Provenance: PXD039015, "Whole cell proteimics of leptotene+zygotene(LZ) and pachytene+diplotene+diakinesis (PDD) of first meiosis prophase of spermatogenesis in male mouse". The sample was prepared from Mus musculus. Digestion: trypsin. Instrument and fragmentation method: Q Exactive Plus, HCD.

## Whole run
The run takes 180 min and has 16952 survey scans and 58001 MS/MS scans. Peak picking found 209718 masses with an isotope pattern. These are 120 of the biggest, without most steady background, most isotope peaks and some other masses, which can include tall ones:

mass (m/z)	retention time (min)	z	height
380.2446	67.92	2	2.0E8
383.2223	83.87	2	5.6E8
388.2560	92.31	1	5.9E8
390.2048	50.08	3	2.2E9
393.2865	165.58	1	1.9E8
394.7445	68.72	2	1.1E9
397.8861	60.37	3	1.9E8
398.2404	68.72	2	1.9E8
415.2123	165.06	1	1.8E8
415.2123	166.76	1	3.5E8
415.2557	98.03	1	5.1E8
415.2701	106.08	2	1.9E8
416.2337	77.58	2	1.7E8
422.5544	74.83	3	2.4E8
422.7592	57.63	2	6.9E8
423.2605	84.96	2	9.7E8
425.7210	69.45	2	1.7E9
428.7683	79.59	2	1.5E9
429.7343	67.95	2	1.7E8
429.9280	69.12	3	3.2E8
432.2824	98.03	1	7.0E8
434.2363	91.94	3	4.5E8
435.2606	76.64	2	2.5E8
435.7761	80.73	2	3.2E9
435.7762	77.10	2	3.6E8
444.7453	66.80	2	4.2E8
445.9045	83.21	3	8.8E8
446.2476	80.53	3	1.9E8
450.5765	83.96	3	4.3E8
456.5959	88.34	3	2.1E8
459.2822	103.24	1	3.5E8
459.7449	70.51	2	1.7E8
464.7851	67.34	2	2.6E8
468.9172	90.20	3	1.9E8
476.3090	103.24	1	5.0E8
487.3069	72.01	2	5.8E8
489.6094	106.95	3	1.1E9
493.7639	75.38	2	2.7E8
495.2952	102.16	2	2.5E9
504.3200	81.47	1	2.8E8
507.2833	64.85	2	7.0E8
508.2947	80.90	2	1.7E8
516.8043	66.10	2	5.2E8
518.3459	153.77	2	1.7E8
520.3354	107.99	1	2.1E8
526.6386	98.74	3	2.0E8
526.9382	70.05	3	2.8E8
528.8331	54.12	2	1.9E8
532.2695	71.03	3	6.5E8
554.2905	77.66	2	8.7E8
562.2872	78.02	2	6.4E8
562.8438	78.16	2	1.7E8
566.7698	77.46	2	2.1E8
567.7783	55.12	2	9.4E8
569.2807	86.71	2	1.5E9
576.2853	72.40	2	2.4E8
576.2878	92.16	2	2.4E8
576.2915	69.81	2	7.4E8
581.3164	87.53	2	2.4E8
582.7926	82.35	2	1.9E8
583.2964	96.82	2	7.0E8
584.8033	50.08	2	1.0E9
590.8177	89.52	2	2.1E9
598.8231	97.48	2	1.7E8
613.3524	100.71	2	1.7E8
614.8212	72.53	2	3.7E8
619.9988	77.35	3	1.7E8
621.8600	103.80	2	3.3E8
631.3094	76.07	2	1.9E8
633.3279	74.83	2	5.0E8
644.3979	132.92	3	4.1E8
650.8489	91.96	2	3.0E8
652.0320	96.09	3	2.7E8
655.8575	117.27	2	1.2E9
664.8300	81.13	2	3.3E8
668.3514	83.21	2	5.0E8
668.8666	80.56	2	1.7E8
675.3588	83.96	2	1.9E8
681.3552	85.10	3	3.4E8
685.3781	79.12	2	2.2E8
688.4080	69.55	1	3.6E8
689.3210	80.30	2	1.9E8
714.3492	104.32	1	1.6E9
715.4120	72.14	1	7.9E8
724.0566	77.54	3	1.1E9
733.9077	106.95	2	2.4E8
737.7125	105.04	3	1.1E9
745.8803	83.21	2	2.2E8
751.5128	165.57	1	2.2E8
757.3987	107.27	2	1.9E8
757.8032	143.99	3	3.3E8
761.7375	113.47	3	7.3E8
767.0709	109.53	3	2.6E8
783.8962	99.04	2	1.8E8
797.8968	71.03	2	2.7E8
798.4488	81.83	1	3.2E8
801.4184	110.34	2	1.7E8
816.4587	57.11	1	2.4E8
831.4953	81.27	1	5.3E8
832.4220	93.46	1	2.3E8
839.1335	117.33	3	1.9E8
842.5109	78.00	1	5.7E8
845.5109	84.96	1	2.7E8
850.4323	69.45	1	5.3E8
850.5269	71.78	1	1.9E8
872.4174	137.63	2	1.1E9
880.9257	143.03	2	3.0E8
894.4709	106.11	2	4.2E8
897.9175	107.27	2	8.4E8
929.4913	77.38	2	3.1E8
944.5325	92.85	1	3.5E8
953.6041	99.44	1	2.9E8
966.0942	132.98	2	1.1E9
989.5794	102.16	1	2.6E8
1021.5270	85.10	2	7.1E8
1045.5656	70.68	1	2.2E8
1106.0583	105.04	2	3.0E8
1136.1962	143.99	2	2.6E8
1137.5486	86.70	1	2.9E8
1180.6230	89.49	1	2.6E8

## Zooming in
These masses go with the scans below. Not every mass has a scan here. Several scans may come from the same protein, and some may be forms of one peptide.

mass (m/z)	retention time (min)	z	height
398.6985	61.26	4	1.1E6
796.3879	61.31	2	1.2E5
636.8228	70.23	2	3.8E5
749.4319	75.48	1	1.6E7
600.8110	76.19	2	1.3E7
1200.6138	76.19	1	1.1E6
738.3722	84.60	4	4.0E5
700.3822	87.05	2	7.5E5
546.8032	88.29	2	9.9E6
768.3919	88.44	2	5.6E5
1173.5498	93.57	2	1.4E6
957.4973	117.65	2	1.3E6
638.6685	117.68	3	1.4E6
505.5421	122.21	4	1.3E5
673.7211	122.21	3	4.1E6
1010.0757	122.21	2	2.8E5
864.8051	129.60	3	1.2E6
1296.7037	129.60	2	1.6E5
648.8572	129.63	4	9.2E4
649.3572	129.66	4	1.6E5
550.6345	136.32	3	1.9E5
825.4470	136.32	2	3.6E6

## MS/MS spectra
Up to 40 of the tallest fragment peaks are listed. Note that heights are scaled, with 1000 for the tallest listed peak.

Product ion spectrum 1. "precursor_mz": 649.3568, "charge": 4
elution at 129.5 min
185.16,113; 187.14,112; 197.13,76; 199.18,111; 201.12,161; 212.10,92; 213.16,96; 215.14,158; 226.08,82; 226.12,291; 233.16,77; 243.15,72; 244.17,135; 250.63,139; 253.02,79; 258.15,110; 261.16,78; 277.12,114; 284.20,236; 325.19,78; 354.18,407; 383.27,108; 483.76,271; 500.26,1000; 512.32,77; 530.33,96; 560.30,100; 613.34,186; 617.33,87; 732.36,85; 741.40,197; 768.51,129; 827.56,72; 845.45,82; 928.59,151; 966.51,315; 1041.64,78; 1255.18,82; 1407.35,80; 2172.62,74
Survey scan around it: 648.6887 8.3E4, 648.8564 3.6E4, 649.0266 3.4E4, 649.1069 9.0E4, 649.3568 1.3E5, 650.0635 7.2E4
Sequences that fit:
- VALVEFANNLNQSLIPQQIPNNR isolated at M+2	0.70
- VALVEFAN(deam)NLNQSLIPQQIPNNR isolated at M+1	0.15
The extra dalton could be deamidation or an isotope peak.
Assignments under the best match:
- 185.16: LV-CO internal
- 201.12: SL internal
- 212.10: PN internal
- 213.16: LV internal
- 226.12: PQ internal
- 250.63: y4 2+
- 277.12: EF internal
- 284.20: b3
- 325.19: IPN internal
- 354.18: PQQ internal
- 383.27: b4
- 483.76: y8 2+
- 500.26: y4
- 512.32: b5
- 613.34: y5
- 741.40: y6
- 966.51: y8

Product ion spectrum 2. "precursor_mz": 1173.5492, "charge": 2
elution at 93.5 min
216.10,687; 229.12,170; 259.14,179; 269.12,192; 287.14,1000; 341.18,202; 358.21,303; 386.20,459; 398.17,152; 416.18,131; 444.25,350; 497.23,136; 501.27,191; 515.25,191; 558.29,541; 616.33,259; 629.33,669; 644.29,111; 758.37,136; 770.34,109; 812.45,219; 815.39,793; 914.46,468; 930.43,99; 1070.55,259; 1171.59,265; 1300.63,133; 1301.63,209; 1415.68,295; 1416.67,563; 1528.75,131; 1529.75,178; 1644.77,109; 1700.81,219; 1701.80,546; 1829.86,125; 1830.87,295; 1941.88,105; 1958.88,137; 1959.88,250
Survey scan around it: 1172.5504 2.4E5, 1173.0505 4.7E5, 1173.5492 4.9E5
Sequences that fit:
- SGAAVEEGDIDETGVVGEAGGPAEK isolated at M+2	0.99
Assignments:
- 216.10: b3
- 229.12: VE internal
- 259.14: a4
- 269.12: b4-H2O
- 287.14: b4
- 358.21: a5
- 386.20: b5
- 444.25: y4
- 497.23: b6-H2O
- 501.27: y5
- 515.25: b6
- 558.29: y6
- 629.33: y7
- 644.29: b7
- 758.37: y8
- 815.39: y9
- 914.46: y10
- 1070.55: y12
- 1171.59: y13
- 1300.63: y14
- 1301.63: y14 M+1
- 1415.68: y15
- 1416.67: y15 M+1
- 1528.75: y16
- 1529.75: y16 M+1
- 1700.81: y18
- 1701.80: y18 M+1
- 1829.86: y19
- 1830.87: y19 M+1
- 1941.88: y20-NH3
- 1958.88: y20
- 1959.88: y20 M+1

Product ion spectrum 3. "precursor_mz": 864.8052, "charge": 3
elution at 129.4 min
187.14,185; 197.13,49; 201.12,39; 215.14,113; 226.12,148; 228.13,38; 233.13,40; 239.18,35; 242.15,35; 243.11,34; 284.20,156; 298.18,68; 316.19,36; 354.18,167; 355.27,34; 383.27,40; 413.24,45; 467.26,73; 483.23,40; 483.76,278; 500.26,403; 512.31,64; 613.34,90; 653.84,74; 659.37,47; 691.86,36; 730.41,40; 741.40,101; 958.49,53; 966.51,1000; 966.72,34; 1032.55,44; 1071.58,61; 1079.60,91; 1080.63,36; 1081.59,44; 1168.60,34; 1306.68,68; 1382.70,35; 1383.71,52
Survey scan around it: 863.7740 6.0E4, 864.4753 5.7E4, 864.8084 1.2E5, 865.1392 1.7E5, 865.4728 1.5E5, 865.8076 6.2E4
Sequences that fit:
- VALVEFANNLNQSLIPQQIPNNR	0.99
Assignments:
- 201.12: SL internal
- 226.12: PQ internal
- 228.13: NL internal
- 242.15: QI internal
- 243.11: NQ internal
- 284.20: b3
- 354.18: PQQ internal
- 355.27: a4
- 383.27: b4
- 413.24: ALVE internal
- 467.26: IPQQ internal
- 483.23: y4-NH3
- 483.76: y8 2+
- 500.26: y4
- 512.31: b5
- 613.34: y5
- 659.37: b6
- 730.41: b7
- 741.40: y6
- 958.49: b9
- 966.51: y8
- 1032.55: y18-NH3 2+
- 1071.58: b10
- 1079.60: y9
- 1168.60: b11-NH3
- 1382.70: b13-H2O
- 1383.71: b13-NH3

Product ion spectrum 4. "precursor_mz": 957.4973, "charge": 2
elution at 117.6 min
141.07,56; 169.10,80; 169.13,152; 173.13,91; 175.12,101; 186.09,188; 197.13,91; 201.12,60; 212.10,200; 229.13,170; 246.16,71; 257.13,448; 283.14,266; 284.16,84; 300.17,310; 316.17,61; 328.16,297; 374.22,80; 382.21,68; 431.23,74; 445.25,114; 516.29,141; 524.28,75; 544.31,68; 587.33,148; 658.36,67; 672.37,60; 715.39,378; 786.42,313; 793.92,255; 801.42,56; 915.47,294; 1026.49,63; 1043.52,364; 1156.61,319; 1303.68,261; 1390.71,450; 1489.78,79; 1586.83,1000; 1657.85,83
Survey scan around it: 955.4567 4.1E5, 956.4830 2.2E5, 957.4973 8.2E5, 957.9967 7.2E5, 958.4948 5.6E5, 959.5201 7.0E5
Sequences that fit:
- GGAAAPVSFLQEAGAAAAQAR	0.99
Assignments:
- 169.10: AP internal
- 169.13: PV-CO internal
- 175.12: y1
- 186.09: b3
- 197.13: PV internal
- 229.13: y2-NH3
- 246.16: y2
- 257.13: b4
- 284.16: PVS internal
- 300.17: a5
- 328.16: b5
- 374.22: y3
- 431.23: PVSF internal
- 445.25: y4
- 516.29: y5
- 524.28: b7
- 544.31: PVSFL internal
- 587.33: y6
- 658.36: y7
- 672.37: PVSFLQ internal
- 715.39: y8
- 786.42: y9
- 793.92: y16 2+
- 915.47: y10
- 1026.49: y11-NH3
- 1043.52: y11
- 1156.61: y12
- 1303.68: y13
- 1390.71: y14
- 1489.78: y15
- 1586.83: y16
- 1657.85: y17

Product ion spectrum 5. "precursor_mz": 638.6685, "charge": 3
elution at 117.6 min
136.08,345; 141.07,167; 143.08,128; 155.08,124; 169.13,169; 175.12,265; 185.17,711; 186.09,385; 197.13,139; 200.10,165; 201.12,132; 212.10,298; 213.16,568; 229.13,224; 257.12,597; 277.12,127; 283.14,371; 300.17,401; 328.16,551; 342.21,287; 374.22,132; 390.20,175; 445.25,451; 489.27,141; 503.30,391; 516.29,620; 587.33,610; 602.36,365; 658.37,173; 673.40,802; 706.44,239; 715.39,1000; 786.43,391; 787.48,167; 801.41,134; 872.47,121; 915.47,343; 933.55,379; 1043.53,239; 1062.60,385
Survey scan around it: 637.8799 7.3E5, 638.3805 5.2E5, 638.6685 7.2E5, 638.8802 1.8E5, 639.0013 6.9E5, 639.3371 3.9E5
The same neutral mass as scan 4, at another charge and at about the same time. Recurring here: that scan's y4, y5, y6, y7, y8, y9, y10 and y11.
Sequences that fit:
- GGAAAPVSFLQEAGAAAAQAR	0.99
Assignments:
- 143.08: AA internal
- 169.13: PV-CO internal
- 175.12: y1
- 186.09: b3
- 197.13: PV internal
- 200.10: AQ internal
- 229.13: y2-NH3
- 257.12: b4
- 300.17: a5
- 328.16: b5
- 374.22: y3
- 445.25: y4
- 516.29: y5
- 587.33: y6
- 658.37: y7
- 715.39: y8
- 786.43: y9
- 915.47: y10
- 1043.53: y11

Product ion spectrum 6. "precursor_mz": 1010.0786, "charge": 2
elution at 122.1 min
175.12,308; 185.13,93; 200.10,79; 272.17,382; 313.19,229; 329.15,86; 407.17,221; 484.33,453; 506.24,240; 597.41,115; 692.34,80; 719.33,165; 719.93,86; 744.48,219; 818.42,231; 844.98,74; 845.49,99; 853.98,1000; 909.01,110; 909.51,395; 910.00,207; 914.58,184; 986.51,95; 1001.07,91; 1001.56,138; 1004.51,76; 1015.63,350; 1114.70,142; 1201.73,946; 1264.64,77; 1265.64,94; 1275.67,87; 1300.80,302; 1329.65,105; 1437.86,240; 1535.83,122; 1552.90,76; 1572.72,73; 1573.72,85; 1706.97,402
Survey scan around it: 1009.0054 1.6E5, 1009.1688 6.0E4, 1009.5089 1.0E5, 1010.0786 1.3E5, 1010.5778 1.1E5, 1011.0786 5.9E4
Sequences that fit:
- IAQPGDHVSVTGIFLPVLR	0.99
Assignments:
- 175.12: y1
- 185.13: b2
- 200.10: AQ internal
- 313.19: b3
- 407.17: PGDH internal
- 484.33: y4
- 506.24: PGDHV internal
- 597.41: y5
- 744.48: y6
- 818.42: b8
- 844.98: y16-H2O 2+
- 845.49: y16-H2O 2+ M+1
- 853.98: y16 2+
- 909.01: y17-H2O 2+
- 909.51: y17-NH3 2+
- 914.58: y8
- 986.51: b10-H2O
- 1001.07: prec-H2O 2+
- 1001.56: prec-NH3 2+
- 1004.51: b10
- 1015.63: y9
- 1114.70: y10
- 1201.73: y11
- 1275.67: b13
- 1300.80: y12
- 1437.86: y13
- 1535.83: b15
- 1552.90: y14
- 1706.97: y16

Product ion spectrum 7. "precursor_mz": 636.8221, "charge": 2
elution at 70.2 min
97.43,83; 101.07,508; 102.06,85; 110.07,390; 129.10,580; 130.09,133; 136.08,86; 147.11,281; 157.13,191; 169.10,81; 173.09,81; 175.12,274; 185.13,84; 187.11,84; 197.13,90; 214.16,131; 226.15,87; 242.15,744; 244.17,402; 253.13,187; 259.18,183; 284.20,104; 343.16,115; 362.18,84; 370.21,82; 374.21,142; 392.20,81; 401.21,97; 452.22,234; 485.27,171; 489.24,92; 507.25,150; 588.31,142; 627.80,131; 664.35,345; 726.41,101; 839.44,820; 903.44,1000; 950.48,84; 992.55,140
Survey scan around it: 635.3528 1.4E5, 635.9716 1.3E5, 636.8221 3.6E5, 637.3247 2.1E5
Sequences that fit:
- GAIQPAM(ox)VDQAR	0.99
Assignments:
- 101.07: a2
- 175.12: y1
- 214.16: a3
- 242.15: b3
- 343.16: VDQ internal
- 370.21: b4
- 374.21: y3
- 452.22: y8 2+
- 489.24: y4
- 507.25: y9-H2O 2+
- 588.31: y5
- 839.44: y8-CH4SO
- 903.44: y8

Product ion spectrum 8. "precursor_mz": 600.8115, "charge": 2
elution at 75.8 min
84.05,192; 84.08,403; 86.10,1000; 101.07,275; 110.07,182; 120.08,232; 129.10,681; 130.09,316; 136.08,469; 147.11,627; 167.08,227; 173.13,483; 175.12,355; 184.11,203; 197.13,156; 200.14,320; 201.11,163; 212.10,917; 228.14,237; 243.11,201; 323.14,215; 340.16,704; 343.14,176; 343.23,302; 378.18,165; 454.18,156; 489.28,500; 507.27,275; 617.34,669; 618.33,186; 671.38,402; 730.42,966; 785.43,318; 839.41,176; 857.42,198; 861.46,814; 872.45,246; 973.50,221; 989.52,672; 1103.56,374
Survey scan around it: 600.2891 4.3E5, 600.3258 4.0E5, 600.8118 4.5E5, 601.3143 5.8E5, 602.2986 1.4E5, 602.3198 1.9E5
Sequences that fit:
- PNQMLQSNLR	0.99
Assignments:
- 84.05: immonium Q-NH3
- 86.10: immonium L/I
- 101.07: immonium Q
- 175.12: y1
- 184.11: a2
- 200.14: NL-CO internal
- 212.10: b2
- 228.14: NL internal
- 243.11: NQ internal
- 323.14: b3-NH3
- 340.16: b3
- 454.18: b4-NH3
- 489.28: y4
- 617.34: y5
- 730.42: y6
- 861.46: y7
- 989.52: y8
- 1103.56: y9

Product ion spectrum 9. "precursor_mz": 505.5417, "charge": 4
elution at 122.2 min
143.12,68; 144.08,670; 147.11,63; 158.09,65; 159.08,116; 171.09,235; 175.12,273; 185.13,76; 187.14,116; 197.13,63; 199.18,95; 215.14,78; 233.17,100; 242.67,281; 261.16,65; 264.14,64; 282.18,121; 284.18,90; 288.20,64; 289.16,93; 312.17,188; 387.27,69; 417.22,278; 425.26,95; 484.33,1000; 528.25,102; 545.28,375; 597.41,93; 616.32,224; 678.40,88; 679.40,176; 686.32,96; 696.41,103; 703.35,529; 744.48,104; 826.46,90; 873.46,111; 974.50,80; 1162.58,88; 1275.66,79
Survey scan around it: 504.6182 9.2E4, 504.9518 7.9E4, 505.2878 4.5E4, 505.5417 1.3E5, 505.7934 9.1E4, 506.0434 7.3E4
Same neutral mass as scan 6, at another charge and at about the same time. The peaks in common include that scan's b2, b13, y1, y4, y5 and y6.
Sequences that fit:
- IAQPGDHVSVTGIFLPVLR	0.90
Assignments:
- 158.09: y1-NH3
- 159.08: TG internal
- 175.12: y1
- 185.13: b2
- 197.13: PV internal
- 233.17: IF-CO internal
- 242.67: y4 2+
- 261.16: IF internal
- 288.20: y2
- 387.27: y3
- 484.33: y4
- 597.41: y5
- 744.48: y6
- 1162.58: b12
- 1275.66: b13

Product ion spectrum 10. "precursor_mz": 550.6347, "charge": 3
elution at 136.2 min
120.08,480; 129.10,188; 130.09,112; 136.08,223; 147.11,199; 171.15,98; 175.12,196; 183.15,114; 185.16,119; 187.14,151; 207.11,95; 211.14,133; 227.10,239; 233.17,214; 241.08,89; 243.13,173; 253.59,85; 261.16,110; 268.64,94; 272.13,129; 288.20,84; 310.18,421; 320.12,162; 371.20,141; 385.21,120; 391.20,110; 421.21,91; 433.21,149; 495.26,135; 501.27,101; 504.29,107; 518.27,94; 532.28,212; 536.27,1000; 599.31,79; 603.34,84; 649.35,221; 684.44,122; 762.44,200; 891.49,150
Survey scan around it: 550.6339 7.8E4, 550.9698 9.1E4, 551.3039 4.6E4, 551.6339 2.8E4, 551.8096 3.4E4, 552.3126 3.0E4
Sequences that fit:
- LFGDVVQELLPEYK	0.99
Assignments:
- 120.08: immonium F
- 129.10: y1-H2O
- 130.09: y1-NH3
- 136.08: immonium Y
- 147.11: y1
- 183.15: LP-CO internal
- 211.14: LP internal
- 227.10: PE internal
- 233.17: a2
- 243.13: EL internal
- 261.16: b2
- 268.64: y4 2+
- 272.13: GDV internal
- 310.18: y2
- 320.12: FGD internal
- 371.20: QEL internal
- 421.21: y3-H2O
- 433.21: b4
- 501.27: y8-H2O 2+
- 504.29: a5
- 518.27: y4-H2O
- 532.28: b5
- 536.27: y4
- 649.35: y5
- 762.44: y6
- 891.49: y7

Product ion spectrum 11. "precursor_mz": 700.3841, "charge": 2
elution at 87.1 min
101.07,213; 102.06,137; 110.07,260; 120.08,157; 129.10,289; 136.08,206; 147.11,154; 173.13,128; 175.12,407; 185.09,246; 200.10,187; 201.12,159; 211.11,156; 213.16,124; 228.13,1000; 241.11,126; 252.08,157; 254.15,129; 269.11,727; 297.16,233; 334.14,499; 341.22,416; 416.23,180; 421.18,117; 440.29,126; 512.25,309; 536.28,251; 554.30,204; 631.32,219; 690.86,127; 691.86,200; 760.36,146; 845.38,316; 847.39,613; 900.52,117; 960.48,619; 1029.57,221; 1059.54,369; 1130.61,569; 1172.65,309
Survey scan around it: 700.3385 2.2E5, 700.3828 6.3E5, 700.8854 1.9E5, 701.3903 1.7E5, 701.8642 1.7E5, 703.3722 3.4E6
Sequences that fit:
- VQIVLSEGSAPSGR	0.99
Assignments:
- 101.07: immonium Q
- 102.06: immonium E
- 173.13: LS-CO internal
- 175.12: y1
- 185.09: PS internal
- 201.12: LS internal
- 211.11: b2-NH3
- 213.16: IV internal
- 228.13: b2
- 341.22: b3
- 416.23: y4
- 440.29: b4
- 631.32: y7
- 691.86: prec-NH3 2+
- 760.36: y8
- 847.39: y9
- 960.48: y10
- 1059.54: y11
Further peaks fit a co-eluting peptide: QATPGVPAQQSPSM [z=2] - b2 200.10, y3 334.14, y4 421.18, b6 554.30, y8 845.38

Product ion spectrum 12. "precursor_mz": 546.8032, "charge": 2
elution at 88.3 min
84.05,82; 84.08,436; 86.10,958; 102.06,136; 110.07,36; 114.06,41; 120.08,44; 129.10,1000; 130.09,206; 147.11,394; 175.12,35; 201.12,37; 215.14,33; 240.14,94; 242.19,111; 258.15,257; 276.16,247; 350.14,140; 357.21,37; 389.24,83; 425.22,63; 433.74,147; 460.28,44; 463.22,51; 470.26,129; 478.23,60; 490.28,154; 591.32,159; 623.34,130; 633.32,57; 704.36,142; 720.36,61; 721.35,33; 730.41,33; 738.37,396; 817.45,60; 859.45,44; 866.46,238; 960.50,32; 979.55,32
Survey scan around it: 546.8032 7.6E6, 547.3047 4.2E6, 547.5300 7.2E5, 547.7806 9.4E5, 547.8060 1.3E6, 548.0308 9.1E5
Sequences that fit:
- (ac)-ALKDYAIEK	0.99
Assignments:
- 84.05: immonium E-H2O
- 84.08: immonium K-NH3
- 86.10: immonium L/I
- 102.06: immonium E
- 114.06: b1
- 129.10: y1-H2O
- 130.09: y1-NH3
- 147.11: y1
- 242.19: LK internal
- 258.15: y2-H2O
- 276.16: y2
- 350.14: DYA internal
- 357.21: LKD internal
- 389.24: y3
- 425.22: y7-NH3 2+
- 433.74: y7 2+
- 460.28: y4
- 463.22: DYAI internal
- 470.26: b4
- 478.23: KDYA internal
- 490.28: y8 2+
- 623.34: y5
- 633.32: b5
- 704.36: b6
- 720.36: y6-H2O
- 738.37: y6
- 817.45: b7
- 866.46: y7
- 979.55: y8

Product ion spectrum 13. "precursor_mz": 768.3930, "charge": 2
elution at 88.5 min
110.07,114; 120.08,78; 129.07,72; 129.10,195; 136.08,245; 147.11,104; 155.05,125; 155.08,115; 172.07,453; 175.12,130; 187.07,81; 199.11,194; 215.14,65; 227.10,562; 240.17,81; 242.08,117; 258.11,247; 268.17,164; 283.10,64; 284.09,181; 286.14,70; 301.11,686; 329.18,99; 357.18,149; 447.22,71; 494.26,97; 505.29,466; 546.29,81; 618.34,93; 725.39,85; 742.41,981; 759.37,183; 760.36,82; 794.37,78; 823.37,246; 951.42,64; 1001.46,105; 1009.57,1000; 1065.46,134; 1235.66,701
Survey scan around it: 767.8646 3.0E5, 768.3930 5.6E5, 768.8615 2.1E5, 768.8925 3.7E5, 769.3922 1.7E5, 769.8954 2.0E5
Sequences that fit:
- NGEPEPGIPVVNGEK	0.99
Assignments:
- 129.10: y1-H2O
- 147.11: y1
- 155.05: b2-NH3
- 155.08: PG internal
- 172.07: b2
- 187.07: GE internal
- 199.11: EP-CO internal
- 227.10: EP internal
- 268.17: PGI internal
- 283.10: b3-H2O
- 284.09: b3-NH3
- 301.11: b3
- 447.22: y4
- 494.26: PEPGI internal
- 505.29: y10 2+
- 546.29: y5
- 618.34: y12 2+
- 725.39: y7-NH3
- 742.41: y7
- 794.37: b8
- 1009.57: y10
- 1235.66: y12

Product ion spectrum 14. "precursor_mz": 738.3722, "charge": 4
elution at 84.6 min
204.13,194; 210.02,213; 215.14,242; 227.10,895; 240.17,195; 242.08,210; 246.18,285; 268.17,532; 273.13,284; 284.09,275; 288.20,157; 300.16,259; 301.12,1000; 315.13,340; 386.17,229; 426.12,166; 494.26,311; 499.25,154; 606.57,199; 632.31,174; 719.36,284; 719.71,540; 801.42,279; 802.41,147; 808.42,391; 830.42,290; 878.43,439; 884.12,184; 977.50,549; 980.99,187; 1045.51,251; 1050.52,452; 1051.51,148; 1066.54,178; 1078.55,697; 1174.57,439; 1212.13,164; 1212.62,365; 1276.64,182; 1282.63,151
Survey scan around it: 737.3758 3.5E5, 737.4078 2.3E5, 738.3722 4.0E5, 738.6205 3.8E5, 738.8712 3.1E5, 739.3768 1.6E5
Sequences that fit:
- NGEPEPGIPVVNGEKETSKGEPGTEEIR isolated at M+1	0.60
Assignments:
- 268.17: PGI internal
- 284.09: b3-NH3
- 288.20: y2
- 301.12: b3
- 494.26: PEPGI internal
- 719.36: y20 3+
- 719.71: y20 3+ M+1
- 801.42: y7
- 808.42: y23 3+
- 1078.55: y20 2+
- 1212.13: y23 2+
- 1212.62: y23 2+ M+1
- 1276.64: y24 2+

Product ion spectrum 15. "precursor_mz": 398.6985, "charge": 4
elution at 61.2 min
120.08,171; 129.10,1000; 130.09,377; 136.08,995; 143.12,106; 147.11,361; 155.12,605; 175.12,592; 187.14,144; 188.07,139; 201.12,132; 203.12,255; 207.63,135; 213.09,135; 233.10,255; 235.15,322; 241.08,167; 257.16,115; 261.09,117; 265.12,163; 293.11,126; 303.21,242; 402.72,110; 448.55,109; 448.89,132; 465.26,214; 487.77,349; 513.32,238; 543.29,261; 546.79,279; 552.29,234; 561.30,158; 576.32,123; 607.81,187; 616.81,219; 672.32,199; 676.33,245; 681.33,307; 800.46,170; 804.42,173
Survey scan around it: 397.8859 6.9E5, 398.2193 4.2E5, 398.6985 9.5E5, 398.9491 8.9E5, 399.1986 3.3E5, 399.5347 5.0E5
Sequences that fit:
- VMEEEGLKDEEKR	0.99
Assignments:
- 175.12: y1
- 203.12: a2
- 207.63: y3-H2O 2+
- 303.21: y2
- 402.72: y6 2+
- 487.77: y8 2+
- 543.29: y4-H2O
- 552.29: y9 2+
- 561.30: y4
- 607.81: y10-H2O 2+
- 616.81: y10 2+
- 672.32: y11-H2O 2+
- 676.33: y5
- 681.33: y11 2+
- 804.42: y6

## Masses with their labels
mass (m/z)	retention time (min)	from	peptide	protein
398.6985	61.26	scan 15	VMEEEGLKDEEKR	Stk38
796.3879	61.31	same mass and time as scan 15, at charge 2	VMEEEGLKDEEKR	Stk38
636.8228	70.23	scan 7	GAIQPAM(ox)VDQAR	Pnma6e
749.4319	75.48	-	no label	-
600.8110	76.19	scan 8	PNQMLQSNLR	Pnma6e
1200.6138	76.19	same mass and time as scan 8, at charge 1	PNQMLQSNLR	Pnma6e
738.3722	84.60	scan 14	NGEPEPGIPVVNGEKETSKGEPGTEEIR isolated at M+1 (uncertain)	Txlna, if the peptide is right
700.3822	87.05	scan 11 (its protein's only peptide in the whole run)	VQIVLSEGSAPSGR	Susd6 (rests on one peptide)
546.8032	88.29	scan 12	(ac)-ALKDYAIEK	Mcm7
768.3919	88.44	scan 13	NGEPEPGIPVVNGEK	Txlna
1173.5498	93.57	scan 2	SGAAVEEGDIDETGVVGEAGGPAEK isolated at M+2	Pnma6e
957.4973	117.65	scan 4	GGAAAPVSFLQEAGAAAAQAR	Pnma6e
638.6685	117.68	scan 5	GGAAAPVSFLQEAGAAAAQAR	Pnma6e
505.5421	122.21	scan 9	IAQPGDHVSVTGIFLPVLR	Mcm7
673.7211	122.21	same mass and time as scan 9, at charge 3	IAQPGDHVSVTGIFLPVLR	Mcm7
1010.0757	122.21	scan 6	IAQPGDHVSVTGIFLPVLR	Mcm7
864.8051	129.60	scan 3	VALVEFANNLNQSLIPQQIPNNR	Pnma6e
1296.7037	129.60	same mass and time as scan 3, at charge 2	VALVEFANNLNQSLIPQQIPNNR	Pnma6e
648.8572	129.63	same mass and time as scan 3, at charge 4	VALVEFANNLNQSLIPQQIPNNR	Pnma6e
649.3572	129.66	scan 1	VALVEFANNLNQSLIPQQIPNNR isolated at M+2 (uncertain)	Pnma6e
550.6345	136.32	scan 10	LFGDVVQELLPEYK	Mcm7
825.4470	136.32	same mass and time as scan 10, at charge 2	LFGDVVQELLPEYK	Mcm7

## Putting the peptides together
- Scans 1, 2, 3, 4, 5, 7 and 8: 5 peptides of PNMA family member 6E (Pnma6e, A0A140LIU8). These scans cover residues 72-94, 138-162, 181-201, 557-568 and 578-587 of its 765 residues.
- Scans 6, 9, 10 and 12: 3 peptides of DNA replication licensing factor MCM7 (Mcm7, Q61881). These scans cover residues 2-10, 76-89 and 264-282 of its 719 residues.